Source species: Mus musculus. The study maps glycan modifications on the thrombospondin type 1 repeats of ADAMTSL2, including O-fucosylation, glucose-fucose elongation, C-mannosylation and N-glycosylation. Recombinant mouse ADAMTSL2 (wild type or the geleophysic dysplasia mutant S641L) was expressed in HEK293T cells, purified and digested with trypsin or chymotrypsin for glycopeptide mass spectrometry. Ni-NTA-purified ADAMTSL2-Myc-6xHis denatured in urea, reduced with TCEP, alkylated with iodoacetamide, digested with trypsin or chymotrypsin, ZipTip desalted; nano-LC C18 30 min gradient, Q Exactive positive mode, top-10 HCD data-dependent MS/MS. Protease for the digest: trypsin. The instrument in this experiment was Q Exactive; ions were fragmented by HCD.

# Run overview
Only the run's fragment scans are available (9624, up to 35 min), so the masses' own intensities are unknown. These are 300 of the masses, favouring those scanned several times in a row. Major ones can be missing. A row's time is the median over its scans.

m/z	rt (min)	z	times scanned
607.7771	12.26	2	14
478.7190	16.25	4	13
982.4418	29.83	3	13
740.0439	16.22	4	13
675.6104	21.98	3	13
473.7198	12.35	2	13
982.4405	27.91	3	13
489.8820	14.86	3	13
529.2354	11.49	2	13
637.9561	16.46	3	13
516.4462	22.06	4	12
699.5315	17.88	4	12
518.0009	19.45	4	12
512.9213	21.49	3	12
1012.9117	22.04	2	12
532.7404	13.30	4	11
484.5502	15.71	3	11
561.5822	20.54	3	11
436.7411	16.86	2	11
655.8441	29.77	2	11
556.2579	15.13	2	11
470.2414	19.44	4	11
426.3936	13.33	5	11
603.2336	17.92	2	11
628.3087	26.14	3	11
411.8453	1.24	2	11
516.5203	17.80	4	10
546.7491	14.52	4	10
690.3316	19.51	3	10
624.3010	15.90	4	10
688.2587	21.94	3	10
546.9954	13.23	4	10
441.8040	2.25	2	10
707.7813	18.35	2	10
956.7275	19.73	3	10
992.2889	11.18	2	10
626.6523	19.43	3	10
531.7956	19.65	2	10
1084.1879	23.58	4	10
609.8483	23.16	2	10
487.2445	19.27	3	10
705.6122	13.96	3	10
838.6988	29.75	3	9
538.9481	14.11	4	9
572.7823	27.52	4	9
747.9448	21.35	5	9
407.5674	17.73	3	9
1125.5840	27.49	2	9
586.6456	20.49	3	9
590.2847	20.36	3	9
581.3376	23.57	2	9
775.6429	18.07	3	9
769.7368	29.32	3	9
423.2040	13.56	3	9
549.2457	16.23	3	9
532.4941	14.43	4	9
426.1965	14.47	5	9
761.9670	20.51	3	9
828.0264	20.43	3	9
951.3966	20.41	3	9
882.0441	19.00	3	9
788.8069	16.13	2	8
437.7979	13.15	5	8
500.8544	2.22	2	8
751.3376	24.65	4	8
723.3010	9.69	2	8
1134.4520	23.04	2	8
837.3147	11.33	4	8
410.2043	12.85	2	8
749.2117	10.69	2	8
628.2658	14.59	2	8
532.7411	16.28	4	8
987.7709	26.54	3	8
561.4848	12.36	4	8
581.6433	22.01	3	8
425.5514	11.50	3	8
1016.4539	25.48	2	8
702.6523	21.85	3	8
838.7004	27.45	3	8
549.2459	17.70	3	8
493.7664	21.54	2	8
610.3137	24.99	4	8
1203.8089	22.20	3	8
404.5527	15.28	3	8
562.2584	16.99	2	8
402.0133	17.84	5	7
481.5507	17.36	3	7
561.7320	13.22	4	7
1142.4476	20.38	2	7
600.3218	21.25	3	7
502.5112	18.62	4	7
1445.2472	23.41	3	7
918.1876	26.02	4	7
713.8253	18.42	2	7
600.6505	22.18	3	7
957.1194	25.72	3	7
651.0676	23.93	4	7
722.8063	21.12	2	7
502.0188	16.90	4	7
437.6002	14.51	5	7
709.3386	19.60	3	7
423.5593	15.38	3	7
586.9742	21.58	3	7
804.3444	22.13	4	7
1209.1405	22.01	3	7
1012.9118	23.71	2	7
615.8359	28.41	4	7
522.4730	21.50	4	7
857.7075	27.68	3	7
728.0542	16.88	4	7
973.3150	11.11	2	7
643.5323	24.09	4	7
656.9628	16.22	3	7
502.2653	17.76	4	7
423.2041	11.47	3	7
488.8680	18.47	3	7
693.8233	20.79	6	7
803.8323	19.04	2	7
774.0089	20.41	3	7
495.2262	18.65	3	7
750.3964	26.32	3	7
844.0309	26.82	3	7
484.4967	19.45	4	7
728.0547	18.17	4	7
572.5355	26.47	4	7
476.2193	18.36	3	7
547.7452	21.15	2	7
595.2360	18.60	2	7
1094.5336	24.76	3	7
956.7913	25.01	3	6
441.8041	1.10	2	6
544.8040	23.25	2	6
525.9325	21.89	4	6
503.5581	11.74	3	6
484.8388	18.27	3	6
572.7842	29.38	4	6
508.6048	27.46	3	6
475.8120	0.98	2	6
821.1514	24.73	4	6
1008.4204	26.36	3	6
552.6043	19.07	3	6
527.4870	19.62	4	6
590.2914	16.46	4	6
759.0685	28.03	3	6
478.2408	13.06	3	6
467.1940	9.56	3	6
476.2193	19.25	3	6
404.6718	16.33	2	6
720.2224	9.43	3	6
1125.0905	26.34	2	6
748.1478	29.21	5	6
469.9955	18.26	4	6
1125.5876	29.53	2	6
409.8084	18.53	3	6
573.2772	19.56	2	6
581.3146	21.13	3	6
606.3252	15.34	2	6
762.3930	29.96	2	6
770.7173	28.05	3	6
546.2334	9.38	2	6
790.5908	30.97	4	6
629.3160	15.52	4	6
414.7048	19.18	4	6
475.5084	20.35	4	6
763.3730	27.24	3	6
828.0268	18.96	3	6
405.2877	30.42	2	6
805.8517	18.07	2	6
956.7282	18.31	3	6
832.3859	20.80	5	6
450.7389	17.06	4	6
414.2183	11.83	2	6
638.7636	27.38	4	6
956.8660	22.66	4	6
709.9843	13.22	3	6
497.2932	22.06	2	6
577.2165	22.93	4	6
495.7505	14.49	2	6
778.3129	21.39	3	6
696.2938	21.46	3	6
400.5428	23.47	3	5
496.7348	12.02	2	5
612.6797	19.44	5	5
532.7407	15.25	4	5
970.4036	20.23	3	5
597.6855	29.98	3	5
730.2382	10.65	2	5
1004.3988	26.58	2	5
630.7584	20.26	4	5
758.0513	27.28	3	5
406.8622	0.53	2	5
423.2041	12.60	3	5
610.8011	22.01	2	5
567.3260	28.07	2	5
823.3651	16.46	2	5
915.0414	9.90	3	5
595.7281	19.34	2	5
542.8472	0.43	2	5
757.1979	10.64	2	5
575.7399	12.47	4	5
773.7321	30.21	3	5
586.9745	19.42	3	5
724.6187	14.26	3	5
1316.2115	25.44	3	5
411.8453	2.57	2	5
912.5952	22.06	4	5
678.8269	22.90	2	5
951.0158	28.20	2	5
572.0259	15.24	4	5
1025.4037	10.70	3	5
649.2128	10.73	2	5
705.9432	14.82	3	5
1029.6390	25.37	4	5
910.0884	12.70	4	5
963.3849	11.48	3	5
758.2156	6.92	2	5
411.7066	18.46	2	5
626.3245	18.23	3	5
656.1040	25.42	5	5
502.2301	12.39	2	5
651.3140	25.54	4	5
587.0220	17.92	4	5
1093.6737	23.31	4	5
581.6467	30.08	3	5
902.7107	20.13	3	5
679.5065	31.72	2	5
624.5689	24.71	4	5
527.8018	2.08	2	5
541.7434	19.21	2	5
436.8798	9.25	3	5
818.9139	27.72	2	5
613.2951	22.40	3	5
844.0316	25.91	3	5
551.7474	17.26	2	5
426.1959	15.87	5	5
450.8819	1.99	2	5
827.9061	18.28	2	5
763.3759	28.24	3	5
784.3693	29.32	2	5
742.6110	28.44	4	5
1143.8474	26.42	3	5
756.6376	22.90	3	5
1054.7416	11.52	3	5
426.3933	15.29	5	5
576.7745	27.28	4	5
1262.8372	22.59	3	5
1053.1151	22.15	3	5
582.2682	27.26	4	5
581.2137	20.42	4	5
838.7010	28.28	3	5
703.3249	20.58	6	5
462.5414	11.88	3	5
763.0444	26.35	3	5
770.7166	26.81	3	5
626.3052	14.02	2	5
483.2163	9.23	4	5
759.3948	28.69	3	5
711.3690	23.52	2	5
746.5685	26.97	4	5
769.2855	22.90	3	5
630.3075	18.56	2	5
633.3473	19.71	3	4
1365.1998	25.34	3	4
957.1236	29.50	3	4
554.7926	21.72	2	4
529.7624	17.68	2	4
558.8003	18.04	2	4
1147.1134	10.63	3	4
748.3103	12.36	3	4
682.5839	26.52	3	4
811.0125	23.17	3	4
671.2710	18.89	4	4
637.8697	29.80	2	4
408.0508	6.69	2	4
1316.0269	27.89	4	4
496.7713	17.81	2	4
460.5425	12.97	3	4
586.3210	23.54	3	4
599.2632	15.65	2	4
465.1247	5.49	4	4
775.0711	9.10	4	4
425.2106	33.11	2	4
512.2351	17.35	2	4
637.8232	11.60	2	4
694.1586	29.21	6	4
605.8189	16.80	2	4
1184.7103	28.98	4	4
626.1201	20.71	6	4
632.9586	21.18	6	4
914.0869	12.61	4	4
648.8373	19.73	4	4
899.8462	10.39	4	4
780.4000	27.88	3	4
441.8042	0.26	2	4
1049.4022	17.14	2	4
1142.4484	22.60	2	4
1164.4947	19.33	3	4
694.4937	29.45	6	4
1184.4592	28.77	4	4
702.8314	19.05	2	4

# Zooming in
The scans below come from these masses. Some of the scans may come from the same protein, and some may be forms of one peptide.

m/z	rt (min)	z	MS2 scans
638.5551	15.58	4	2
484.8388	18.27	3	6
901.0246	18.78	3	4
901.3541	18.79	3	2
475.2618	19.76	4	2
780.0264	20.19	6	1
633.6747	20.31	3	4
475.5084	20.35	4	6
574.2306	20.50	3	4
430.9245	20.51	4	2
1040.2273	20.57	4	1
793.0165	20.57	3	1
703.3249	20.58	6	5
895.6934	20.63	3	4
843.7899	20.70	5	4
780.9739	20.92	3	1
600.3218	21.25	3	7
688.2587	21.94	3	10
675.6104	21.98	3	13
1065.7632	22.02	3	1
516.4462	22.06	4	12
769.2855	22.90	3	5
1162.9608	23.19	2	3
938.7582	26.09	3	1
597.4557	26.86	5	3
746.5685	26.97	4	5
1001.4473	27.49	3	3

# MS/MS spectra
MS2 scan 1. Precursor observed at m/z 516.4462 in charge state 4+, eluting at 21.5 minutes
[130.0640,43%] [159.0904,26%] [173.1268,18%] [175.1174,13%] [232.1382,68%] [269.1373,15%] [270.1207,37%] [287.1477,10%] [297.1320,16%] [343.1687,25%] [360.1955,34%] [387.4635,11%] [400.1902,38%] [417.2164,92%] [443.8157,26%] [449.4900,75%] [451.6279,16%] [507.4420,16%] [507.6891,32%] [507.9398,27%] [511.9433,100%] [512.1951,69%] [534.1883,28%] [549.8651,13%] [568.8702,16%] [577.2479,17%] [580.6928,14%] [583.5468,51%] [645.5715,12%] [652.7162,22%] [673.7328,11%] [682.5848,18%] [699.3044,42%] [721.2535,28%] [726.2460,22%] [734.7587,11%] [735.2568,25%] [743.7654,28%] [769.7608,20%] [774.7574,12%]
Fragment assignments: no ion series assigned
Potential peptides: no peptide assigned

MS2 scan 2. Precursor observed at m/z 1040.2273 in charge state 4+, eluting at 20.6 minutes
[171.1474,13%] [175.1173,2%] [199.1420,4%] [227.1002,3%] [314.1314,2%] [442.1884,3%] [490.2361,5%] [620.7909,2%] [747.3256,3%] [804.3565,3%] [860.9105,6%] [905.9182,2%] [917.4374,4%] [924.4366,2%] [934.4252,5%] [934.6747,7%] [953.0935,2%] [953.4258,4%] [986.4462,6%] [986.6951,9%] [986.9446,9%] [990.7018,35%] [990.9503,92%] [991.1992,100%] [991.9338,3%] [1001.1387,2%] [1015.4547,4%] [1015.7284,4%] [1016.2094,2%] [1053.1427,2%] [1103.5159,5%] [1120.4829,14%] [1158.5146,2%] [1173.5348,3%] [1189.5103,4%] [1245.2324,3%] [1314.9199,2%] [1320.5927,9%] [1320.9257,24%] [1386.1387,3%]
Fragment assignments: y(33)(4+) 13C2 = 991.20 | y(33)(4+) 13C = 990.95 | y(33)(4+) = 990.70 | y(33)(3+) 13C = 1320.93 | y(18)(2+) = 1120.48 | a(2) = 171.15 | y(33)(3+) = 1320.59 | y(8) = 1103.52 | y(3) = 490.24 | b(2) = 199.14 | y(7) = 917.44 | y(6) = 804.36 | y(31)(3+) = 1245.23 | y(16)(2+) = 991.93 | y(29)(3+) = 1173.53 | internal-PESQ = 442.19 | y(23)(2+) = 1386.14 | y(18)(3+) = 747.33 | y(1) = 175.12 | y(23)(3+) = 924.44 | y(14)(2+) = 905.92 | y(9)(2+) = 620.79 | internal-PES = 314.13
Potential peptides:
- VVPESQC[+57.0215]QTETKPLAIHPC[+57.0215]GDKNC[+57.0215]PAHWLAQDWER - highly likely
Source protein: ADAMTS-like protein 2 (Adamtsl2, Q7TSK7)

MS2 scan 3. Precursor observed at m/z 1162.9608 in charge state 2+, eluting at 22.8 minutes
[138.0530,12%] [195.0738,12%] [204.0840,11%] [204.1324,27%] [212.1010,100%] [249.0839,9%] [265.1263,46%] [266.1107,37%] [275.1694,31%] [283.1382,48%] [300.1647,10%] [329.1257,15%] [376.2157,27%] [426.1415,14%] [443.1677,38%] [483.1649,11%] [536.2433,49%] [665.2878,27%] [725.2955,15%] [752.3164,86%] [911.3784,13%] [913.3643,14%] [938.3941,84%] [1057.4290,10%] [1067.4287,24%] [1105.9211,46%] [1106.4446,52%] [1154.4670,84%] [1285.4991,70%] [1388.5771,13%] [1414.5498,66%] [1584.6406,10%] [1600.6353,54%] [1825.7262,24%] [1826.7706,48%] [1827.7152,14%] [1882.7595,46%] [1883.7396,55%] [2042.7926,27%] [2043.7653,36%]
Fragment assignments: no ion series assigned
Potential peptides: not identified

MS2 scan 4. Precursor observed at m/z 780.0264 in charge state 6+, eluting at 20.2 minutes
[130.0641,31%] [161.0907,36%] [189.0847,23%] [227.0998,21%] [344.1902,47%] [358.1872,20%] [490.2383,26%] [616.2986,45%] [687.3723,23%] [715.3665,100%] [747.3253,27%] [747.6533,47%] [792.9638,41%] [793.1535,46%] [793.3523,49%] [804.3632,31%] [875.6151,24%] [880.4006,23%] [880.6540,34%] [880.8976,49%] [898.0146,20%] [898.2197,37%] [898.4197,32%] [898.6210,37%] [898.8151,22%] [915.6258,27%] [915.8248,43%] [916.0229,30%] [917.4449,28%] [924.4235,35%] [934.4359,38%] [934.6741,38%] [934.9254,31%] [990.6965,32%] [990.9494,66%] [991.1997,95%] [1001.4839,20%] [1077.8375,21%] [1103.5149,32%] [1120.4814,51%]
Fragment assignments: b(7) = 715.37 | y(18)(2+) = 1120.48 | y(18)(3+) 13C = 747.65 | b(6) = 616.30 | a(2) = 161.09 | y(23)(3+) = 924.42 | y(8) = 1103.51 | y(6) = 804.36 | y(7) = 917.44 | y(18)(3+) = 747.33 | y(3) = 490.24 | a(7) = 687.37 | b(2) = 189.08 | b(7)(2+) = 358.19
Potential peptides:
- TSDGRVVPESQC[+57.0215]QTETKPLAIHPC[+57.0215]GDKNC[+57.0215]PAHWLAQDWER at M+1 - about even
Source protein: ADAMTS-like protein 2 (Adamtsl2, Q7TSK7), if the peptide is right

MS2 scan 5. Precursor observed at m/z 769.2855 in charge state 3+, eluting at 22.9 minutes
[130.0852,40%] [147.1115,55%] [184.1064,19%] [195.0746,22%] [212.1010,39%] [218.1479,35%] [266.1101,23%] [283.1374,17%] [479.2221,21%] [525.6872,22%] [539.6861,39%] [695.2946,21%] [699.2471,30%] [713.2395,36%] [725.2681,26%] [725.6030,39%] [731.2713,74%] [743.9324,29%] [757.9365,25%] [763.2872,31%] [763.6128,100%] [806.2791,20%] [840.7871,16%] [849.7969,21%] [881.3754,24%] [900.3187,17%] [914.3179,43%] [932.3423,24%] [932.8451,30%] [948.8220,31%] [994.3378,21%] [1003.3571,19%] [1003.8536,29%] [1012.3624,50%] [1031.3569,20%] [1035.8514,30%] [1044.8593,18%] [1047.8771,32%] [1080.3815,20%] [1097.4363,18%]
Fragment assignments: precursor-NH3(3+) = 763.61 | y(18)(3+) = 731.27 | y(1) = 147.11 | y(16)(2+) = 1012.36 | y(1)-NH3 = 130.09 | b(2) = 212.10 | y(2) = 218.15 | y(17)(2+) = 1047.88 | precursor-H2O(3+) = 763.29 | y(15)(2+) 13C = 932.85 | y(16)-NH3(2+) = 1003.85 | y(15)(2+) = 932.34 | y(7) = 881.38 | b(3)-NH3 = 266.11 | b(2)-NH3 = 195.07 | y(6) = 695.29 | y(4) = 479.22 | a(2) = 184.11 | y(16)-H2O(2+) = 1003.36 | y(9) = 1097.44 | b(3) = 283.14
Potential peptides:
- NPAC[+57.0215]GPQWEMSEWSEC[+57.0215]TAK with a calcium ion in place of two protons (+37.947 Da) (unlocalised) - highly likely
Source protein: ADAMTS-like protein 2 (Adamtsl2, Q7TSK7)

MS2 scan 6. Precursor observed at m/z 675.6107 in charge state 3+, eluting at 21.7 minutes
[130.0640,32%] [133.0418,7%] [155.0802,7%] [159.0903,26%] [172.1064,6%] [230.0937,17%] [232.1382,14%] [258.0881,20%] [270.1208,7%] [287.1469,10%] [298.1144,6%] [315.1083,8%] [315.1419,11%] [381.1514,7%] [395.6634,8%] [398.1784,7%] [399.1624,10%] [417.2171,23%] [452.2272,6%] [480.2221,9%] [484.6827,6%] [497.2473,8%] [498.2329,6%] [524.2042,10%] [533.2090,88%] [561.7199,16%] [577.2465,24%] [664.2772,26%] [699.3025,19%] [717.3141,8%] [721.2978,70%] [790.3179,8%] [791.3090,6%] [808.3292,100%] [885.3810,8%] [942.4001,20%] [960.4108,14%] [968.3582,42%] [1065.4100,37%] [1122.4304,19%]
Fragment assignments: y(8) = 808.33 | y(10)(2+) = 533.21 | y(7) = 721.30 | y(9) = 968.36 | y(10) = 1065.41 | y(6) = 664.28 | imm. W = 159.09 | y(5) = 577.25 | y(4) = 417.22 | b(8)-H2O = 942.40 | internal-PC[+57.0215] = 258.09 | y(11) = 1122.43 | b(6)-H2O = 699.30 | internal-PC[+57.0215]-CO = 230.09 | y(11)(2+) = 561.72 | y(2) = 232.14 | b(8) = 960.41 | b(2) = 315.14 | y(10)-H2O(2+) = 524.20 | b(3)-NH3 = 399.16 | a(2) = 287.15 | internal-GPC[+57.0215] = 315.11 | b(7)-H2O = 885.38 | b(4)-H2O = 497.25 | b(6) = 717.31 | y(8)-H2O(2+) = 395.66 | y(8)-H2O = 790.32 | b(3)-H2O = 398.18 | imm. C(cam) = 133.04 | internal-GP = 155.08 | b(2)-NH3 = 298.11 | y(9)(2+) = 484.68 | y(8)-NH3 = 791.31 | b(4)-NH3 = 498.23
Potential peptides:
- QWTVSDWGPC[+57.0215]SGSC[+57.0215]GQGR - almost certain
Source protein: ADAMTS-like protein 2 (Adamtsl2, Q7TSK7)

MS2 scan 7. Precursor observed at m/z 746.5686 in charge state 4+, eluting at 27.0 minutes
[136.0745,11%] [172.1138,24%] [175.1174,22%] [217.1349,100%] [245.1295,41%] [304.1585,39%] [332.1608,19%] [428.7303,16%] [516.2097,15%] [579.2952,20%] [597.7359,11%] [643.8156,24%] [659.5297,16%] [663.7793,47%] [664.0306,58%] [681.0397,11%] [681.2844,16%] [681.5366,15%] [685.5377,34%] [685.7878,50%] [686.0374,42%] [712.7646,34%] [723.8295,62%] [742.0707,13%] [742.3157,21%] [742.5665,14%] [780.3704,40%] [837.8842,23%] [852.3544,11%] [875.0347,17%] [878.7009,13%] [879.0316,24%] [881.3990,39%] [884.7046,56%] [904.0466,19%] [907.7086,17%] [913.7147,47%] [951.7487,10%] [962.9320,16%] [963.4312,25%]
Fragment assignments: a(2) = 217.13 | y(12)(2+) = 723.83 | y(23)(4+) 13C = 664.03 | y(23)(3+) = 884.70 | y(24)(4+) 13C = 685.79 | y(24)(3+) = 913.71 | y(23)(4+) = 663.78 | y(24)(4+) 13C2 = 686.04 | b(2) = 245.13 | y(13)(2+) = 780.37 | y(2) = 304.16 | y(15)(2+) = 881.40 | y(24)(4+) = 685.54 | y(16)(2+) 13C = 963.43 | y(11)(2+) = 643.82 | y(14)(2+) = 837.88 | y(1) = 175.12 | precursor-NH3(4+) = 742.32 | y(10)(2+) = 579.30 | b(3) = 332.16 | y(7)(2+) = 428.73 | y(16)(2+) = 962.93 | precursor-NH3(4+) 13C = 742.57 | precursor-H2O(4+) = 742.07 | imm. Y = 136.07 | y(22)(3+) = 852.35
Potential peptides:
- MLSPGFDSSVYSDLC[+57.0215]EATEAVRPEER with a calcium ion in place of two protons (+37.947 Da); the site is not settled - highly likely
Source protein: ADAMTS-like protein 2 (Adamtsl2, Q7TSK7)

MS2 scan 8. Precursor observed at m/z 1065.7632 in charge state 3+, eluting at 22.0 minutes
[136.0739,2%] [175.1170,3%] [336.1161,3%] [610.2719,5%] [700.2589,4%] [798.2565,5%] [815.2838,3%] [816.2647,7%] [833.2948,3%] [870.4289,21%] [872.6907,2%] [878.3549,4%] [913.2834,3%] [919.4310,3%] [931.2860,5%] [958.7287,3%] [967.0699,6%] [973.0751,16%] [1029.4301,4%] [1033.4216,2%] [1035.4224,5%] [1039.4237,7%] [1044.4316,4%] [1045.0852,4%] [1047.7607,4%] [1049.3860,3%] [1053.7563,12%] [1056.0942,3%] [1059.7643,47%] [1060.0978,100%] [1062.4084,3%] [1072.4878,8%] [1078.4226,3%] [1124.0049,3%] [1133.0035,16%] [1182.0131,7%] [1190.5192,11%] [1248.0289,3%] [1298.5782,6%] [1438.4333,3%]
Fragment assignments: precursor-NH3(3+) = 1060.10 | precursor-H2O(3+) = 1059.76 | y(15)(2+) = 870.43 | y(19)(2+) = 1133.00 | y(25)(3+) = 973.08 | y(20)(2+) = 1190.52 | y(9) = 1072.49 | y(20)-NH3(2+) = 1182.01 | b(7) = 816.26 | y(11) = 1298.58 | b(8) = 931.29 | b(7)-H2O = 798.26 | y(5) = 610.27 | b(3) = 336.12 | y(1) = 175.12 | b(12)-H2O = 1438.43 | y(19)-H2O(2+) = 1124.00 | y(16)-NH3(2+) = 919.43 | b(8)-H2O = 913.28 | y(21)(2+) = 1248.03 | b(18)(2+) = 1062.41 | imm. Y = 136.07
Potential peptides:
- YDGVEVDDSYC[+57.0215]DALTRPEPVHEFC[+57.0215]AGR + a calcium ion in place of two protons (+37.947 Da) (site open) - about even
Source protein: ADAMTS-like protein 2 (Adamtsl2, Q7TSK7), if the peptide is right

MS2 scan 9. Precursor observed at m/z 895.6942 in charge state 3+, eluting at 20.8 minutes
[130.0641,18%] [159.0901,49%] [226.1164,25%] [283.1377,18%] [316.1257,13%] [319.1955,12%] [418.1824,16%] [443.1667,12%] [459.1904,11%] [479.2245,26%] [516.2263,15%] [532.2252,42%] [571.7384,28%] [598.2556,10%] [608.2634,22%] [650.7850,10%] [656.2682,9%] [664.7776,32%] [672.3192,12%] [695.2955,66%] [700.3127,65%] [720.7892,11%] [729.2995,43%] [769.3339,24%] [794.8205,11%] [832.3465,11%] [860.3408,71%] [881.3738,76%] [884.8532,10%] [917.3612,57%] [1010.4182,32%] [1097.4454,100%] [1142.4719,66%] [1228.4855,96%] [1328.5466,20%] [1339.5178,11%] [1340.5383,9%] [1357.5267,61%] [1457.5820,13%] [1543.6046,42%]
Against scan 5, the neutral mass is about 379.23 Da heavier. Recurring here: scan 5's y(4), y(6), y(7) and y(9).
Fragment assignments: y(9) = 1097.45 | y(10) = 1228.49 | y(7) = 881.37 | b(7) = 860.34 | b(10) = 1142.47 | y(6) = 695.30 | b(6) = 700.31 | y(11) = 1357.53 | b(8) = 917.36 | imm. W = 159.09 | b(12)(2+) = 729.30 | y(12) = 1543.60 | b(4) = 532.23 | y(8) = 1010.42 | b(11)(2+) = 664.78 | b(10)(2+) = 571.74 | y(4) = 479.22 | internal-PQ = 226.12 | y(5) = 608.26 | b(11) = 1328.55 | internal-NPA = 283.14 | b(3) = 418.18 | internal-WE = 316.13 | b(12) = 1457.58 | y(3) = 319.20 | a(6) = 672.32 | internal-NPAC[+57.0215] = 443.17 | y(11)-H2O = 1339.52 | b(12)-NH3(2+) = 720.79 | b(13)(2+) = 794.82 | a(7) = 832.35 | y(14)(2+) = 884.85 | b(11)-NH3(2+) = 656.27
Potential peptides:
- TC[+57.0215]RNPAC[+57.0215]GPQWEMSEWSEC[+57.0215]TAK - almost certain
Source protein: ADAMTS-like protein 2 (Adamtsl2, Q7TSK7)

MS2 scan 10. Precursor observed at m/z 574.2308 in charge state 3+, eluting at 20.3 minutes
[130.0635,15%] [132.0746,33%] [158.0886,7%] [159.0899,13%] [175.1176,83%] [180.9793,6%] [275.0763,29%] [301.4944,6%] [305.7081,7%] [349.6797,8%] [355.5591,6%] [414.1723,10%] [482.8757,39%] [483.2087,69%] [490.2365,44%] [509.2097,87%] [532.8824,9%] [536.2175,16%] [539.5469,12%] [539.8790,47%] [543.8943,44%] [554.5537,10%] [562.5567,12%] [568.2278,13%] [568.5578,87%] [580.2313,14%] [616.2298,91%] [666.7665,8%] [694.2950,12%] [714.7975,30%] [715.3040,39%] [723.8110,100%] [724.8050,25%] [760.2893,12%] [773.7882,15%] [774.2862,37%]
Fragment assignments: no ion series assigned
Potential peptides: no peptide assigned

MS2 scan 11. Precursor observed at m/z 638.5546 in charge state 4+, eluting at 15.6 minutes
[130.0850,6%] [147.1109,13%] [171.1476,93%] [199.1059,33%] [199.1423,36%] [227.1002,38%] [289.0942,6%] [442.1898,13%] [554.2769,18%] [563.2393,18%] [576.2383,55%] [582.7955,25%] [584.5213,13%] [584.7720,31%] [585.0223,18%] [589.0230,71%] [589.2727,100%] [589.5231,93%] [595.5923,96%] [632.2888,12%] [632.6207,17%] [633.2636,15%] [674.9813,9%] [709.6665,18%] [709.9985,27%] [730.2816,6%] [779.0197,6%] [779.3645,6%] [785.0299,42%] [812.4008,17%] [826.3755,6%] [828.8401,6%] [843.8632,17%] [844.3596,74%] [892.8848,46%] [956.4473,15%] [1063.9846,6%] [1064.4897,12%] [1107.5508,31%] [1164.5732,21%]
Fragment assignments: y(20)(4+) 13C = 589.27 | y(20)(4+) 13C2 = 589.52 | a(2) = 171.15 | y(20)(4+) = 589.02 | y(5) = 576.24 | y(20)(3+) = 785.03 | b(2) = 199.14 | y(10) = 1107.55 | y(18)(3+) 13C = 710.00 | y(10)(2+) = 554.28 | y(18)(3+) = 709.67 | y(14)(2+) = 812.40 | y(16)(2+) = 956.45 | internal-PESQ = 442.19 | y(1) = 147.11 | y(18)(2+) 13C = 1064.49 | y(1)-NH3 = 130.09 | y(7) = 826.38 | y(18)(2+) = 1063.98
Potential peptides:
- VVPESQC[+57.0215]QTETK[+57.0215]PLAIHPC[+57.0215]GDK - less likely
- VVPESQC[+57.0215]QTE[+57.0215]TKPLAIHPC[+57.0215]GDK - less likely
Same sequence; the site is what is uncertain.
Source protein: ADAMTS-like protein 2 (Adamtsl2, Q7TSK7), if the peptide is right

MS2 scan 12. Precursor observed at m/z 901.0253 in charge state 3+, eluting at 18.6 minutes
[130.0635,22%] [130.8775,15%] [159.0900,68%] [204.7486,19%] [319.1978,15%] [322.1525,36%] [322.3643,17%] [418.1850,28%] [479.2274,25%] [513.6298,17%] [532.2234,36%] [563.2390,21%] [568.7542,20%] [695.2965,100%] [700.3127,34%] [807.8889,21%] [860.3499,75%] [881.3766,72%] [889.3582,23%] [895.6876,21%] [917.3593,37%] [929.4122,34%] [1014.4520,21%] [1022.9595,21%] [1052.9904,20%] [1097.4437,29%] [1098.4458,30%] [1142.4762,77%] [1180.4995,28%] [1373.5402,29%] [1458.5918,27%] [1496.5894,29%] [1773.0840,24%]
Compared with scan 9, this peptide measures about 15.99 Da heavier. Recurring here: scan 9's b(7), b(8), b(10), y(3), y(4), y(6), y(7) and y(9). Shifted by that mass: scan 9's y(11) to 1373.54.
Fragment assignments: y(6) = 695.30 | b(10) = 1142.48 | b(7) = 860.35 | y(7) = 881.38 | imm. W = 159.09 | b(8) = 917.36 | b(4) = 532.22 | b(6) = 700.31 | y(9) 13C = 1098.45 | y(9) = 1097.44 | y(11) = 1373.54 | b(3) = 418.19 | y(4) = 479.23 | b(10)-NH3(2+) = 563.24 | y(3) = 319.20
Potential peptides:
- TC[+57.0215]RNPAC[+57.0215]GPQWEM[+15.9949]SEWSEC[+57.0215]TAK - almost certain
Source protein: ADAMTS-like protein 2 (Adamtsl2, Q7TSK7)

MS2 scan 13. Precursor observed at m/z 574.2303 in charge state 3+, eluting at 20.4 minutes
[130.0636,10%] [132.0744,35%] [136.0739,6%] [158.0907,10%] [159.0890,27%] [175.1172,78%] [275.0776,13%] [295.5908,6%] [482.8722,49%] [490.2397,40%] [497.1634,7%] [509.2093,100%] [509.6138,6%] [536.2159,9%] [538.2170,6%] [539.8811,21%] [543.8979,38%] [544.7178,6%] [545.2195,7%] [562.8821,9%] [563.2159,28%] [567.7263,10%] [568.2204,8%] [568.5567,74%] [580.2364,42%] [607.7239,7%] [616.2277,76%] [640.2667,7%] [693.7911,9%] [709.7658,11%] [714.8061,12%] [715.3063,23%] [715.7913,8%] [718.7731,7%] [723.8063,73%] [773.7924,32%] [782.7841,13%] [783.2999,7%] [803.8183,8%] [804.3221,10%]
Fragment assignments: no ion series assigned
Potential peptides: no reliable match

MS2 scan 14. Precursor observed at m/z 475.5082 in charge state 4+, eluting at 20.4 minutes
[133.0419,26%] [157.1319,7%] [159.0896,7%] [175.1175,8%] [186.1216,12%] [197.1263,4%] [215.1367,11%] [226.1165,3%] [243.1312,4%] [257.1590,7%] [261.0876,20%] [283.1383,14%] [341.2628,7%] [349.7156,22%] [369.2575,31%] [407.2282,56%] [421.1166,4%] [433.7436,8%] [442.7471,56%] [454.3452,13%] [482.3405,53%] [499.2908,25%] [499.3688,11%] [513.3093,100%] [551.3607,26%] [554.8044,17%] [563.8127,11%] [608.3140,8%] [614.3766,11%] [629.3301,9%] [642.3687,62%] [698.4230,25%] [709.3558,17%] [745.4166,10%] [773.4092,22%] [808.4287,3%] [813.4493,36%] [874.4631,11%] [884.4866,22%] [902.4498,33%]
Fragment assignments: y(4) = 513.31 | b(5) = 642.37 | y(7)(2+) = 407.23 | y(8)(2+) = 442.75 | b(4) = 482.34 | y(7) = 813.45 | b(7) = 902.45 | b(3) = 369.26 | imm. C(cam) = 133.04 | y(6) = 698.42 | y(9)(2+) = 499.29 | y(8) = 884.49 | y(6)(2+) = 349.72 | b(6) = 773.41 | internal-ME = 261.09 | y(10)-H2O(2+) = 554.80 | a(4) = 454.35 | internal-GK = 186.12 | internal-EL-CO = 215.14 | a(5) = 614.38 | y(10)(2+) = 563.81 | a(6) = 745.42 | y(11)(2+) = 629.33 | y(1) = 175.12 | y(4)(2+) = 257.16 | a(3) = 341.26 | internal-EL = 243.13 | internal-C[+57.0215]ME = 421.12 | internal-PQ = 226.12
Potential peptides:
- RLVLC[+57.0215]MELAN[+0.9840]GKPQIR - almost certain
Source protein: ADAMTS-like protein 2 (Adamtsl2, Q7TSK7)

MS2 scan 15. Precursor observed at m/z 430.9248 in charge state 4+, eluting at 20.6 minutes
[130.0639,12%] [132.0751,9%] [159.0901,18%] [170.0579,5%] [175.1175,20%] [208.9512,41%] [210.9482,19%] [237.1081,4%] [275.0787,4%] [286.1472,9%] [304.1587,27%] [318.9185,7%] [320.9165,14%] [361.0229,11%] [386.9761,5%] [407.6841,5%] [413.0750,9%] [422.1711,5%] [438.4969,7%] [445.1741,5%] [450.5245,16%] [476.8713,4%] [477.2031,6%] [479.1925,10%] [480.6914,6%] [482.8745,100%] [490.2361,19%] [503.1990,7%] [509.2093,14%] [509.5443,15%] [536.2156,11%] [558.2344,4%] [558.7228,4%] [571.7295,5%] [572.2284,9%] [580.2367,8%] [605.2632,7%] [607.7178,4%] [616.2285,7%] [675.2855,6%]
Fragment assignments: no ion series assigned
Potential peptides: none found

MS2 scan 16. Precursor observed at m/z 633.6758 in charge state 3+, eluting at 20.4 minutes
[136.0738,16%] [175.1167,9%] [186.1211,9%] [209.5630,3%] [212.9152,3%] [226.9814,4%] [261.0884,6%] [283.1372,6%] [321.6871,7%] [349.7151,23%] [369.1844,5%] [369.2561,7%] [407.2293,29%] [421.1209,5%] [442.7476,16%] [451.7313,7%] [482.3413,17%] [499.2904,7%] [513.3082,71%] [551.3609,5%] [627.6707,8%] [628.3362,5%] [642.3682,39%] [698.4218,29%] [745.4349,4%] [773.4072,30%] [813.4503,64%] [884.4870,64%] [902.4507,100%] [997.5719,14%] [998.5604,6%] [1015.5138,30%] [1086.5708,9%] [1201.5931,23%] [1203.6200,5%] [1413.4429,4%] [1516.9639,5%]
The same neutral mass as scan 14, in a different charge state and at about the same time. The peaks in common include scan 14's y(4), y(6), y(6)(2+), y(7), y(7)(2+), y(8), y(8)(2+) and y(9)(2+).
Fragment assignments: b(7) = 902.45 | y(4) = 513.31 | y(7) = 813.45 | y(8) = 884.49 | b(5) = 642.37 | b(6) = 773.41 | y(6) = 698.42 | y(7)(2+) = 407.23 | b(10) = 1201.59 | y(6)(2+) = 349.72 | b(4) = 482.34 | y(8)(2+) = 442.75 | y(9) = 997.57 | internal-GK = 186.12 | b(9) = 1086.57 | y(1) = 175.12 | precursor-H2O(3+) = 627.67 | b(7)(2+) = 451.73 | y(9)(2+) = 499.29 | b(3) = 369.26 | b(5)(2+) = 321.69 | internal-ME = 261.09
Potential peptides:
- RLVLC[+57.0215]MELAN[+0.9840]GKPQIR - almost certain
Source protein: ADAMTS-like protein 2 (Adamtsl2, Q7TSK7)

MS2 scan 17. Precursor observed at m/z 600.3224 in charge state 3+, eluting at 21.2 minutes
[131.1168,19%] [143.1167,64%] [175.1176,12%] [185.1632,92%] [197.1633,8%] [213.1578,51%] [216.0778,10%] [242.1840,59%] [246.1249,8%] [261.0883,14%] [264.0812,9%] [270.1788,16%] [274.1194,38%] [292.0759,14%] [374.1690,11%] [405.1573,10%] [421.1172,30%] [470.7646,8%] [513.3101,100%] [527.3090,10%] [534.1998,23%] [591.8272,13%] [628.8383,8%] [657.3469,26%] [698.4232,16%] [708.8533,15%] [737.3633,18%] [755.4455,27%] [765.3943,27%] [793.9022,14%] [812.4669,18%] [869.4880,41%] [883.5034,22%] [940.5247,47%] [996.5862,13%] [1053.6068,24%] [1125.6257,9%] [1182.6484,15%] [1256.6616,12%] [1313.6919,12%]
Fragment assignments: y(4) = 513.31 | a(2) = 185.16 | b(2) = 213.16 | y(8) = 940.52 | y(7) = 869.49 | internal-LC[+57.0215] = 274.12 | internal-C[+57.0215]ME = 421.12 | y(6) = 755.45 | y(11)(2+) = 657.35 | y(9) = 1053.61 | internal-LC[+57.0215]ME = 534.20 | y(12)(2+) = 737.36 | y(5) = 698.42 | y(10) = 1182.65 | y(13)(2+) = 793.90 | internal-C[+57.0215]M = 292.08 | internal-ME = 261.09 | y(10)(2+) = 591.83 | y(11) = 1313.69 | y(1) = 175.12 | internal-MEL = 374.17 | y(9)(2+) = 527.31 | internal-LC[+57.0215]M = 405.16 | internal-C[+57.0215]M-CO = 264.08 | internal-LC[+57.0215]-CO = 246.12 | y(8)(2+) = 470.76
Potential peptides:
- LVLC[+57.0215]MELANGK[+57.0215]PQIR - highly likely
Source protein: ADAMTS-like protein 2 (Adamtsl2, Q7TSK7)

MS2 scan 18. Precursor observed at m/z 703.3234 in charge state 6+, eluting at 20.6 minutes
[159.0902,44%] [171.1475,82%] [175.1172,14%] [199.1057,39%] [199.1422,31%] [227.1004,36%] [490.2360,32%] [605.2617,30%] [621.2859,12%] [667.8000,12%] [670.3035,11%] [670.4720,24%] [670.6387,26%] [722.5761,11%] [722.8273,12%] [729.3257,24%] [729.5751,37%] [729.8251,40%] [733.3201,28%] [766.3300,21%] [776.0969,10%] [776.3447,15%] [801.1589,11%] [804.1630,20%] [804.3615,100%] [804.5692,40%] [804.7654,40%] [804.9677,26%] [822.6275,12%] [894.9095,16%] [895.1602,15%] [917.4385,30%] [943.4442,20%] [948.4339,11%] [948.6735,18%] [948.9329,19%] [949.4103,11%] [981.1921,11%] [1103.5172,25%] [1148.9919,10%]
Fragment assignments: y(6) = 804.36 | a(2) = 171.15 | imm. W = 159.09 | internal-PE-CO = 199.11 | internal-PE = 227.10 | y(3) = 490.24 | b(2) = 199.14 | y(7) = 917.44 | y(4) = 605.26 | y(5) = 733.32 | y(33)(6+) 13C2 = 670.64 | y(8) = 1103.52 | y(33)(6+) 13C = 670.47 | y(18)(3+) = 766.33 | y(1) = 175.12 | y(33)(6+) = 670.30 | y(18)(2+) = 1148.99
Potential peptides:
- VVPESQC[+57.0215]QTETKPLAIHPC[+57.0215]GDKNC[+57.0215]PAH[+57.0215]WLAQDWER - less likely
- VVPESQC[+57.0215]QTETKPLAIHPC[+57.0215]GD[+57.0215]KNC[+57.0215]PAHWLAQDWER - less likely
- VVPESQC[+57.0215]QTETKPLAIHPC[+57.0215]GDK[+57.0215]NC[+57.0215]PAHWLAQDWER - less likely
Same sequence; the site is what is uncertain.
Source protein: ADAMTS-like protein 2 (Adamtsl2, Q7TSK7), if the peptide is right

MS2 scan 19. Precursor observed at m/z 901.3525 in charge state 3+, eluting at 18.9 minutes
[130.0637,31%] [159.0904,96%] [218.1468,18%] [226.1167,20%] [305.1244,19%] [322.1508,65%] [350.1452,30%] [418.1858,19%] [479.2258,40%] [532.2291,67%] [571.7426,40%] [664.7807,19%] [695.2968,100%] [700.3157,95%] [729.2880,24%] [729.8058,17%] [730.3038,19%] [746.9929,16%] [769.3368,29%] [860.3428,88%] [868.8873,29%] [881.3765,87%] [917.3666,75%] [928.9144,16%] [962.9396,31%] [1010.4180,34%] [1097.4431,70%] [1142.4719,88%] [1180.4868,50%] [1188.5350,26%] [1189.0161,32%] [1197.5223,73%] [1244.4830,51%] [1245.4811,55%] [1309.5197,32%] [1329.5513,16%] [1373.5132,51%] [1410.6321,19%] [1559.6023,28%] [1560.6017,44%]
Fragment assignments: y(6) = 695.30 | imm. W = 159.09 | b(6) = 700.32 | b(10) = 1142.47 | b(7) = 860.34 | y(7) = 881.38 | b(8) = 917.37 | y(9) = 1097.44 | b(4) = 532.23 | y(10) 13C = 1245.48 | y(10) = 1244.48 | y(11) = 1373.51 | y(10)-CH4SO = 1180.49 | y(12) 13C = 1560.60 | y(4) = 479.23 | b(10)(2+) = 571.74 | y(8) = 1010.42 | y(11)-CH4SO = 1309.52 | y(12) = 1559.60 | internal-PQ = 226.12 | b(11)(2+) = 664.78 | b(3) = 418.19 | y(2) = 218.15
Potential peptides:
- TC[+57.0215]RNPAC[+57.0215]GPQWEM[+15.9949]SEWSEC[+57.0215]TAK at M+1 - highly likely
Source protein: ADAMTS-like protein 2 (Adamtsl2, Q7TSK7)

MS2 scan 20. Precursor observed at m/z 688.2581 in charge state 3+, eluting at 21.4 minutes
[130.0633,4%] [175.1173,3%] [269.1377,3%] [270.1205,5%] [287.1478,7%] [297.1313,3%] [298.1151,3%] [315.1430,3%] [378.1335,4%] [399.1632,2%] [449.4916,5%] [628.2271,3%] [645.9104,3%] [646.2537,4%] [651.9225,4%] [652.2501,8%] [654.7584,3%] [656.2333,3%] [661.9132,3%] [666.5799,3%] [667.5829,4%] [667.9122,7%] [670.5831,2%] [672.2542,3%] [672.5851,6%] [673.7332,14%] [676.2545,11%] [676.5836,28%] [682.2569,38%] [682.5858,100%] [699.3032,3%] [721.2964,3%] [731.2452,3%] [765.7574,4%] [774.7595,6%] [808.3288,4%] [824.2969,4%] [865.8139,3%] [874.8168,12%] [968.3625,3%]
Against scan 6, this peptide measures about 37.94 Da heavier. Shared peaks include scan 6's b(2), y(7), y(8) and y(9).
Fragment assignments: precursor-NH3(3+) = 682.59 | precursor-H2O(3+) = 682.26 | y(16)(2+) = 874.82 | a(2) = 287.15 | y(14)(2+) = 774.76 | y(14)-H2O(2+) = 765.76 | y(15)(2+) = 824.30 | y(8) = 808.33 | y(7) = 721.30 | y(16)-H2O(2+) = 865.81 | y(9) = 968.36 | b(2)-NH3 = 298.12 | b(2) = 315.14 | y(13)(2+) = 731.25 | b(2)-H2O = 297.13 | y(12)(2+) = 654.76 | y(1) = 175.12 | b(3)-NH3 = 399.16
Potential peptides:
- QWTVSDWGPC[+57.0215]SGSC[+57.0215]GQGR and a calcium ion in place of two protons (+37.947 Da), position not fixed by the fragments - highly likely
Source protein: ADAMTS-like protein 2 (Adamtsl2, Q7TSK7)

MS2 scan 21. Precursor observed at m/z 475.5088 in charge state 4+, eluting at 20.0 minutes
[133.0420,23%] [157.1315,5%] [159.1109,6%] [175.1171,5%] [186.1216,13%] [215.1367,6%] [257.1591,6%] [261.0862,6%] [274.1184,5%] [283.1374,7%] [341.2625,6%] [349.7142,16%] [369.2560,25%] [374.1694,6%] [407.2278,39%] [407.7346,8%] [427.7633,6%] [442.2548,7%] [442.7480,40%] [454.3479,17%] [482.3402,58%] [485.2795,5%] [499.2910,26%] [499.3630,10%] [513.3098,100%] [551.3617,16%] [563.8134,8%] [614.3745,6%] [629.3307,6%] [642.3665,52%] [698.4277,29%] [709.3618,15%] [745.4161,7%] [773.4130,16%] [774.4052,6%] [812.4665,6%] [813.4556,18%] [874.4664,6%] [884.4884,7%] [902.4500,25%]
Same neutral mass as scan 16, at another charge and at about the same time. Shared peaks include that scan's y(4), y(6), y(6)(2+), y(7), y(7)(2+), y(8), y(8)(2+) and y(9)(2+).
Fragment assignments: y(4) = 513.31 | b(4) = 482.34 | b(5) = 642.37 | y(8)(2+) = 442.75 | y(7)(2+) = 407.23 | y(6) = 698.43 | y(9)(2+) = 499.29 | b(7) = 902.45 | b(3) = 369.26 | imm. C(cam) = 133.04 | y(7) = 813.46 | a(4) = 454.35 | b(6) = 773.41 | y(6)(2+) = 349.71 | internal-GK = 186.12 | y(10)(2+) = 563.81 | a(6) = 745.42 | y(8) = 884.49 | a(5) = 614.37 | internal-MEL = 374.17 | internal-ME = 261.09 | a(3) = 341.26 | y(4)(2+) = 257.16 | y(11)(2+) = 629.33 | y(1) = 175.12 | internal-LC[+57.0215] = 274.12
Potential peptides:
- RLVLC[+57.0215]MELAN[+0.9840]GKPQIR - almost certain
Source protein: ADAMTS-like protein 2 (Adamtsl2, Q7TSK7)

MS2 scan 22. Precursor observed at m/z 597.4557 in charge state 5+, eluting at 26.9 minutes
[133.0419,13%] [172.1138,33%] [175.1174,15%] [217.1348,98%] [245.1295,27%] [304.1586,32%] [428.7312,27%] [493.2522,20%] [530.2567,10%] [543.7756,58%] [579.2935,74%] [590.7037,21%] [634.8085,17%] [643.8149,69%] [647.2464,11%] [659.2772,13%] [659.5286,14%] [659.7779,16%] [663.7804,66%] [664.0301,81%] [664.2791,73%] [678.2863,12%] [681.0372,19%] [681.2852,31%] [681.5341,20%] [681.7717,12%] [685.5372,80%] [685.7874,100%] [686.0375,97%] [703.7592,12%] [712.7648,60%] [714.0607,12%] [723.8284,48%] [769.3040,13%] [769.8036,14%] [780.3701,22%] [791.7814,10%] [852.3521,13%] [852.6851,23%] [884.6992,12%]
The same neutral mass as scan 7, in a different charge state and at about the same time. Recurring here: that scan's y(2), y(7)(2+), y(10)(2+), y(11)(2+), y(12)(2+), y(13)(2+), y(22)(3+) and y(23)(3+).
Fragment assignments: a(2) = 217.13 | y(10)(2+) = 579.29 | y(11)(2+) = 643.81 | y(9)(2+) = 543.78 | y(12)(2+) = 723.83 | y(2) = 304.16 | y(7)(2+) = 428.73 | b(2) = 245.13 | y(22)(3+) 13C = 852.69 | y(13)(2+) = 780.37 | y(8)(2+) = 493.25 | y(11)-H2O(2+) = 634.81 | y(1) = 175.12 | imm. C(cam) = 133.04 | y(22)(3+) = 852.35 | y(23)(3+) = 884.70 | y(4) = 530.26
Potential peptides:
- MLSPGFDSSVYSDLC[+57.0215]EATEAVRPEER, carrying a calcium ion in place of two protons (+37.947 Da) at an undetermined site - highly likely
Source protein: ADAMTS-like protein 2 (Adamtsl2, Q7TSK7)

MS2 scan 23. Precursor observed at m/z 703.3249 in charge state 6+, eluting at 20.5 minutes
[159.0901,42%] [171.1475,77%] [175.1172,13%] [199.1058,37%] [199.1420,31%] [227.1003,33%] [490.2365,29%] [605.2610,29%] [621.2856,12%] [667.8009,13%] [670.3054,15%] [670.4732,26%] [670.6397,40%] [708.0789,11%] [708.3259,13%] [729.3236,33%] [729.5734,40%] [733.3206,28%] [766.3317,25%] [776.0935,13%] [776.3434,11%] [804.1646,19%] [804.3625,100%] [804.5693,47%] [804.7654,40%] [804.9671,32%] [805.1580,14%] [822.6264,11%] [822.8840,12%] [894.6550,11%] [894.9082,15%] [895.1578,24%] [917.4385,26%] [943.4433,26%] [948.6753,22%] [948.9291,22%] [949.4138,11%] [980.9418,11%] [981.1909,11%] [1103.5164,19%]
Fragment assignments: y(6) = 804.36 | a(2) = 171.15 | imm. W = 159.09 | y(33)(6+) 13C2 = 670.64 | internal-PE-CO = 199.11 | internal-PE = 227.10 | b(2) = 199.14 | y(3) = 490.24 | y(4) = 605.26 | y(5) = 733.32 | y(7) = 917.44 | y(23)(3+) = 943.44 | y(33)(6+) 13C = 670.47 | y(18)(3+) = 766.33 | y(8) = 1103.52 | y(33)(6+) = 670.31 | y(1) = 175.12
Potential peptides:
- VVPESQC[+57.0215]QTETKPLAIHPC[+57.0215]GDKNC[+57.0215]PAH[+57.0215]WLAQDWER - less likely
- VVPESQC[+57.0215]QTETKPLAIH[+57.0215]PC[+57.0215]GDKNC[+57.0215]PAHWLAQDWER - less likely
- VVPESQC[+57.0215]QTETKPLAIHPC[+57.0215]GD[+57.0215]KNC[+57.0215]PAHWLAQDWER - less likely
Same sequence; the site is what is uncertain.
Source protein: ADAMTS-like protein 2 (Adamtsl2, Q7TSK7), if the peptide is right

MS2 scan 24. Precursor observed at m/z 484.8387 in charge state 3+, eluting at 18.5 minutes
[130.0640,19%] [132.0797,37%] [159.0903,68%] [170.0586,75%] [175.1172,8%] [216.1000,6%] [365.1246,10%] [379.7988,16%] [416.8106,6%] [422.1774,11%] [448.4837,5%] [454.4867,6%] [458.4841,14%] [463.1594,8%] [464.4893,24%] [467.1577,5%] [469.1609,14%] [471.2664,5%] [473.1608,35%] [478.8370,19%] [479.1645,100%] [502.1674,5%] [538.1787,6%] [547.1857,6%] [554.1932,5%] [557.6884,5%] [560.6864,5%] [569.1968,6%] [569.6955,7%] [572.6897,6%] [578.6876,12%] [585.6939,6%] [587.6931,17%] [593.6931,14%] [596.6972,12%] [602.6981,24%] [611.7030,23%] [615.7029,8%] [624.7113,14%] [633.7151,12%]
Fragment assignments: no ion series assigned
Potential peptides: none found

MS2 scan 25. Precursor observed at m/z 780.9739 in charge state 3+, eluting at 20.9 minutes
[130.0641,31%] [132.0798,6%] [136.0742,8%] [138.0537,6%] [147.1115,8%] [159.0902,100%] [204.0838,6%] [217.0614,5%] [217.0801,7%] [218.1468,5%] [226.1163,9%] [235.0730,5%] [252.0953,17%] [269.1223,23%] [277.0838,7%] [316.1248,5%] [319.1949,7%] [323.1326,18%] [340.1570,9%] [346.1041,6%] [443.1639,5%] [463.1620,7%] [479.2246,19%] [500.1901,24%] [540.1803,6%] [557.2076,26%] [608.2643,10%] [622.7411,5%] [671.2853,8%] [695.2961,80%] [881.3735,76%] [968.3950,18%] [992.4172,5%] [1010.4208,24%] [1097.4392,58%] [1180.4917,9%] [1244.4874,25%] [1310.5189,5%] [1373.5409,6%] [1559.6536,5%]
Compared with scan 12, this peptide measures about 360.15 Da lighter. Recurring here: scan 12's y(3), y(4), y(6), y(7) and y(11). Shifted by that mass: scan 12's b(6) to 340.16 (b(3) here), b(7) to 500.19 (b(4) here), b(8) to 557.21 (b(5) here).
Fragment assignments: imm. W = 159.09 | y(6) = 695.30 | y(7) = 881.37 | b(9) = 1097.44 | b(5) = 557.21 | b(10) = 1244.49 | b(4) = 500.19 | y(8) = 1010.42 | b(2) = 269.12 | y(4) = 479.22 | b(3)-NH3 = 323.13 | b(8) = 968.40 | b(2)-NH3 = 252.10 | y(5) = 608.26 | internal-PQ = 226.12 | y(10)-CH4SO = 1180.49 | b(3) = 340.16 | y(1) = 147.11 | y(3) = 319.19 | internal-EM[+15.9949] = 277.08 | internal-WEM[+15.9949] = 463.16 | internal-SE = 217.08 | b(5)-NH3 = 540.18 | y(11) = 1373.54 | y(8)-H2O = 992.42 | internal-M[+15.9949]S = 235.07 | internal-C[+57.0215]GPQ = 443.16 | y(2) = 218.15 | internal-WE = 316.12 | internal-M[+15.9949]S-H2O = 217.06 | y(10)(2+) = 622.74
Potential peptides:
- [+57.0215]-NPAC[+57.0215]GPQWEM[+15.9949]SEWSEC[+57.0215]TAK - about even
Source protein: ADAMTS-like protein 2 (Adamtsl2, Q7TSK7), if the peptide is right

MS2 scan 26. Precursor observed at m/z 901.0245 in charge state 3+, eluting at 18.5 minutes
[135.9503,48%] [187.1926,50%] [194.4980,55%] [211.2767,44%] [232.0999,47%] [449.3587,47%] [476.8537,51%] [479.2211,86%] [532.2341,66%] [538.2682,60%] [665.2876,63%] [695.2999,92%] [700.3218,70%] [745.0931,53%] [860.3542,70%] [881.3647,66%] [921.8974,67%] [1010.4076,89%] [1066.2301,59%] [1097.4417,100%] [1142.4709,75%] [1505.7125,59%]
Same precursor as scan 12 and at about the same time. Shared peaks include scan 12's b(4), b(6), b(7), b(10), y(4), y(6), y(7) and y(9).
Fragment assignments: y(9) = 1097.44 | y(6) = 695.30 | y(8) = 1010.41 | y(4) = 479.22 | b(10) = 1142.47 | b(7) = 860.35 | b(6) = 700.32 | y(7) = 881.36 | b(4) = 532.23
Potential peptides:
- TC[+57.0215]RNPAC[+57.0215]GPQWEM[+15.9949]SEWSEC[+57.0215]TAK - highly likely
Source protein: ADAMTS-like protein 2 (Adamtsl2, Q7TSK7)

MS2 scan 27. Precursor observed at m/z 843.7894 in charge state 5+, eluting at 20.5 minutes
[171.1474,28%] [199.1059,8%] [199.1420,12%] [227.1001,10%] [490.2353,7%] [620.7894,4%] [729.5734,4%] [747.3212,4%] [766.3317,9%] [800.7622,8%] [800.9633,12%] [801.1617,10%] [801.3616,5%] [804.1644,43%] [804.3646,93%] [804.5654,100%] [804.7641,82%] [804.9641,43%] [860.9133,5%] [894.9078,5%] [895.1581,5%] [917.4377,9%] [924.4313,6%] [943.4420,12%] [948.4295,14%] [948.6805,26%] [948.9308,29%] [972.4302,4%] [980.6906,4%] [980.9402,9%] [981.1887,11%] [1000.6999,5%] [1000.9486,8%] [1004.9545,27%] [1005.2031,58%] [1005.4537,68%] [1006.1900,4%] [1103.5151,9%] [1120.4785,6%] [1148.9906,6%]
Fragment assignments: no ion series assigned
Potential peptides: unassigned

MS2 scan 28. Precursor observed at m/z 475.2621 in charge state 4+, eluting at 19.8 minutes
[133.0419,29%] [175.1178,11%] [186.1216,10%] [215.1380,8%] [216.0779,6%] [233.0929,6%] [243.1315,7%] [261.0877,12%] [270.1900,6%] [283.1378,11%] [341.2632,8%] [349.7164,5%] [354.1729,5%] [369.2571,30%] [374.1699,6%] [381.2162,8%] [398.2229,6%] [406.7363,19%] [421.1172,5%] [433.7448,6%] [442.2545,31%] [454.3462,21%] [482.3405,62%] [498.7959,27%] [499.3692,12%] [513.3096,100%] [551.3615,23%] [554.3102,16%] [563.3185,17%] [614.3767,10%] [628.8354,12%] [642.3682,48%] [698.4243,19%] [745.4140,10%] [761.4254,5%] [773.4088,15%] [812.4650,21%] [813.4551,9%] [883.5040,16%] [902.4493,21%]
Relative to scan 14, the neutral mass is about 0.98 Da lighter. Recurring here: scan 14's b(4), b(5), b(6), b(7), y(1), y(4), y(6) and y(6)(2+). Shifted by that mass, divided by the ion's charge: scan 14's y(7) to 812.47, y(7)(2+) to 406.74, y(8) to 883.50, y(8)(2+) to 442.25, y(9)(2+) to 498.80.
Fragment assignments: y(4) = 513.31 | b(4) = 482.34 | b(5) = 642.37 | y(8)(2+) = 442.25 | b(3) = 369.26 | imm. C(cam) = 133.04 | y(9)(2+) = 498.80 | y(7) = 812.47 | b(7) = 902.45 | a(4) = 454.35 | y(6) = 698.42 | y(7)(2+) = 406.74 | y(10)(2+) = 563.32 | y(8) = 883.50 | y(10)-H2O(2+) = 554.31 | b(6) = 773.41 | y(11)(2+) = 628.84 | internal-ME = 261.09 | y(1) = 175.12 | a(5) = 614.38 | a(6) = 745.41 | internal-GK = 186.12 | a(3) = 341.26 | internal-EL-CO = 215.14 | internal-EL = 243.13 | y(7)-NH3(2+) = 398.22 | b(2) = 270.19 | internal-ME-CO = 233.09 | internal-MEL = 374.17 | y(8)-NH3(2+) = 433.74 | y(6)(2+) = 349.72 | internal-C[+57.0215]ME = 421.12
Potential peptides:
- RLVLC[+57.0215]MELANGKPQIR - almost certain
Source protein: ADAMTS-like protein 2 (Adamtsl2, Q7TSK7)

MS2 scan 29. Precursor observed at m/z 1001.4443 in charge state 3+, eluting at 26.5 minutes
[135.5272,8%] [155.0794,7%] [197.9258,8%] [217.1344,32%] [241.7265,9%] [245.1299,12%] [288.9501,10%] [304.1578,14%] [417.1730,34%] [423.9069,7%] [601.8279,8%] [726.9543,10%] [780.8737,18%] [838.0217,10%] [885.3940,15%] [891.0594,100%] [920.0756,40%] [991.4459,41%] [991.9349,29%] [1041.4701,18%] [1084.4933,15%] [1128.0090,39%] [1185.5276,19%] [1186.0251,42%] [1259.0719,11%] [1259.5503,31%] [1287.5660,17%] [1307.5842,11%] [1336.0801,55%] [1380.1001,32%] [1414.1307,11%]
Fragment assignments: y(23)(3+) = 891.06 | y(23)(2+) = 1336.08 | y(20)(2+) 13C = 1186.03 | y(16)(2+) = 991.45 | y(24)(3+) = 920.08 | y(19)(2+) = 1128.01 | internal-PGFD = 417.17 | a(2) = 217.13 | y(20)(2+) = 1185.53 | y(22)(2+) = 1287.57 | y(18)(2+) = 1084.49 | y(2) = 304.16 | b(2) = 245.13 | y(21)(2+) = 1259.07
Potential peptides:
- MLSPGFDSSVYSD[+57.0215]LC[+57.0215]EATEAVRPEER - less likely
- MLSPGFDSSVYSDLC[+57.0215]EATEAVRPE[+57.0215]ER - less likely
- MLSPGFDSSVYSDLC[+57.0215]EATE[+57.0215]AVRPEER - less likely
- MLSPGFDSSVYSDLC[+57.0215]E[+57.0215]ATEAVRPEER - less likely
Same sequence; the site is what is uncertain.
Source protein: ADAMTS-like protein 2 (Adamtsl2, Q7TSK7), if the peptide is right

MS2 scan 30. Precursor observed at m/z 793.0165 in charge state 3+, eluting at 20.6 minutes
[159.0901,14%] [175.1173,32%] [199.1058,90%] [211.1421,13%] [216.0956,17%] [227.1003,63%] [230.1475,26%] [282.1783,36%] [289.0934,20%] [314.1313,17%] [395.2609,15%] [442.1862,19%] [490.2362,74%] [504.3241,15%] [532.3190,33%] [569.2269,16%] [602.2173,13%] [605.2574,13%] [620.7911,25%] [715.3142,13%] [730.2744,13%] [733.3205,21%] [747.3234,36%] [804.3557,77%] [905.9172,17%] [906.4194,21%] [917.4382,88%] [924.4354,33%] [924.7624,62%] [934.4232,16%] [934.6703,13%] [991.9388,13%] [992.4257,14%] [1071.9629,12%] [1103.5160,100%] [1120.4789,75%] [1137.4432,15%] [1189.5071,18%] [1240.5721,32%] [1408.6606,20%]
Against scan 2, the neutral mass is about 1780.85 Da lighter. Shared peaks include that scan's y(6), y(7), y(8), y(9)(2+), y(14)(2+), y(16)(2+), y(18)(2+) and y(18)(3+).
Fragment assignments: y(8) = 1103.52 | y(7) = 917.44 | y(6) = 804.36 | y(18)(2+) = 1120.48 | y(3) = 490.24 | y(18)(3+) = 747.32 | y(9) = 1240.57 | y(1) = 175.12 | y(9)(2+) = 620.79 | y(5) = 733.32 | y(14)(2+) 13C = 906.42 | y(11) = 1408.66 | y(14)(2+) = 905.92 | b(10)(2+) = 569.23 | b(10) = 1137.44 | imm. W = 159.09 | y(16)(2+) = 991.94 | y(5)-H2O = 715.31 | y(4) = 605.26 | y(17)(2+) = 1071.96
Potential peptides:
- HPC[+57.0215]GDKNC[+57.0215]PAHWLAQDWER - highly likely
Source protein: ADAMTS-like protein 2 (Adamtsl2, Q7TSK7)

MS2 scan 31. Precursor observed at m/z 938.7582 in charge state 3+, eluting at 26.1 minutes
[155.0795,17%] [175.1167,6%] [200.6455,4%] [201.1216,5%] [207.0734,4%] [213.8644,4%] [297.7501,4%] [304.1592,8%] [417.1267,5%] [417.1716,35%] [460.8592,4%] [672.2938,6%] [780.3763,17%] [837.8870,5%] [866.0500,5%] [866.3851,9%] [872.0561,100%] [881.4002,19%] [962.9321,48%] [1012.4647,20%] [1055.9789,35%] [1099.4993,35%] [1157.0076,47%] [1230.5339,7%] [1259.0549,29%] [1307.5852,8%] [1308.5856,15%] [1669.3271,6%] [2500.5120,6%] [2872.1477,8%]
Against scan 22, the neutral mass is about 168.99 Da lighter. Shared peaks include that scan's y(1), y(2) and y(13)(2+).
Fragment assignments: y(23)(3+) = 872.06 | y(16)(2+) = 962.93 | y(20)(2+) = 1157.01 | internal-PGFD = 417.17 | y(19)(2+) = 1099.50 | y(18)(2+) = 1055.98 | y(22)(2+) = 1259.05 | y(17)(2+) = 1012.46 | y(15)(2+) = 881.40 | internal-PG = 155.08 | y(13)(2+) = 780.38 | y(2) = 304.16 | y(23)(2+) = 1307.59 | y(21)(2+) = 1230.53 | y(1) = 175.12 | y(14)(2+) = 837.89 | b(2) = 201.12
Potential peptides:
- LSPGFDSSVYSDLC[+57.0215]EATEAVRPEER - almost certain
Source protein: ADAMTS-like protein 2 (Adamtsl2, Q7TSK7)

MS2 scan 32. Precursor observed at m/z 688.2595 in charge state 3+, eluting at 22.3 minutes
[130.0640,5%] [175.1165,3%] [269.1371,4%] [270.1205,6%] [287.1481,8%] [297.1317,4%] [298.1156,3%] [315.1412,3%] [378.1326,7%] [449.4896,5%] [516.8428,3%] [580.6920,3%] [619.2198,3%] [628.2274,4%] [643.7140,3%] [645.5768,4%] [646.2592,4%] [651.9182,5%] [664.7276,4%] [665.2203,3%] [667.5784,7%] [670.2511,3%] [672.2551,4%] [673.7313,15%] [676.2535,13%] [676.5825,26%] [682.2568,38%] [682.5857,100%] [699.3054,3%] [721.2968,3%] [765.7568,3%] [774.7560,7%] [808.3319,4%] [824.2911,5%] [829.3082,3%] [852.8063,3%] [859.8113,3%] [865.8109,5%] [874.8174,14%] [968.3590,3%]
Fragment assignments: no ion series assigned
Potential peptides: unassigned

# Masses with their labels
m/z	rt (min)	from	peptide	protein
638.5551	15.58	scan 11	VVPESQC[+57.0215]QTETK[+57.0215]PLAIHPC[+57.0215]GDK (only a guess)	Adamtsl2, if the peptide is right
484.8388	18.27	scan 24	unknown	-
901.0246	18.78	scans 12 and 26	TC[+57.0215]RNPAC[+57.0215]GPQWEM[+15.9949]SEWSEC[+57.0215]TAK	Adamtsl2
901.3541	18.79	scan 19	TC[+57.0215]RNPAC[+57.0215]GPQWEM[+15.9949]SEWSEC[+57.0215]TAK at M+1	Adamtsl2
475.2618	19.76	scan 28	RLVLC[+57.0215]MELANGKPQIR	Adamtsl2
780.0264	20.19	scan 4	TSDGRVVPESQC[+57.0215]QTETKPLAIHPC[+57.0215]GDKNC[+57.0215]PAHWLAQDWER at M+1 (uncertain)	Adamtsl2, if the peptide is right
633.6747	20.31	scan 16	RLVLC[+57.0215]MELAN[+0.9840]GKPQIR	Adamtsl2
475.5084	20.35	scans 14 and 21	RLVLC[+57.0215]MELAN[+0.9840]GKPQIR	Adamtsl2
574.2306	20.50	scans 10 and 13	unknown	-
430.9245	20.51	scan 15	unknown	-
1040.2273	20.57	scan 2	VVPESQC[+57.0215]QTETKPLAIHPC[+57.0215]GDKNC[+57.0215]PAHWLAQDWER	Adamtsl2
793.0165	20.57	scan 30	HPC[+57.0215]GDKNC[+57.0215]PAHWLAQDWER	Adamtsl2
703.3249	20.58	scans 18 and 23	VVPESQC[+57.0215]QTETKPLAIHPC[+57.0215]GDKNC[+57.0215]PAH[+57.0215]WLAQDWER (only a guess)	Adamtsl2, if the peptide is right
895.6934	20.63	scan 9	TC[+57.0215]RNPAC[+57.0215]GPQWEMSEWSEC[+57.0215]TAK	Adamtsl2
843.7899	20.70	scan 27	unknown	-
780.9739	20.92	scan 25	[+57.0215]-NPAC[+57.0215]GPQWEM[+15.9949]SEWSEC[+57.0215]TAK (uncertain)	Adamtsl2, if the peptide is right
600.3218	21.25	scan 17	LVLC[+57.0215]MELANGK[+57.0215]PQIR	Adamtsl2
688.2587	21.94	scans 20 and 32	QWTVSDWGPC[+57.0215]SGSC[+57.0215]GQGR plus a calcium ion in place of two protons (+37.947 Da), site not determined	Adamtsl2
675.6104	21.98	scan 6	QWTVSDWGPC[+57.0215]SGSC[+57.0215]GQGR	Adamtsl2
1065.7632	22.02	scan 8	YDGVEVDDSYC[+57.0215]DALTRPEPVHEFC[+57.0215]AGR + a calcium ion in place of two protons (+37.947 Da) (site open) (only a guess)	Adamtsl2, if the peptide is right
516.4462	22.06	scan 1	unknown	-
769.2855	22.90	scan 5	NPAC[+57.0215]GPQWEMSEWSEC[+57.0215]TAK with a calcium ion in place of two protons (+37.947 Da) (unlocalised)	Adamtsl2
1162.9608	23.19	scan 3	unknown	-
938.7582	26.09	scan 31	LSPGFDSSVYSDLC[+57.0215]EATEAVRPEER	Adamtsl2
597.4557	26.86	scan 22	MLSPGFDSSVYSDLC[+57.0215]EATEAVRPEER with a calcium ion in place of two protons (+37.947 Da) (unlocalised)	Adamtsl2
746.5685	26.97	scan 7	MLSPGFDSSVYSDLC[+57.0215]EATEAVRPEER, carrying a calcium ion in place of two protons (+37.947 Da) at an undetermined site	Adamtsl2
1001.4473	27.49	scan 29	MLSPGFDSSVYSD[+57.0215]LC[+57.0215]EATEAVRPEER (only a guess)	Adamtsl2, if the peptide is right

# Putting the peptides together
- Scans 2, 5, 6, 7, 9, 12, 14, 16, 17, 19, 20, 21, 22, 26, 28, 30 and 31: 9 peptides of ADAMTS-like protein 2 (Adamtsl2, Q7TSK7). These scans cover residues 658-683, 685-706, 746-763, 777-811 and 823-838 of its 957 residues. Scans 4, 8, 11, 18, 23, 25 and 29 may belong here too.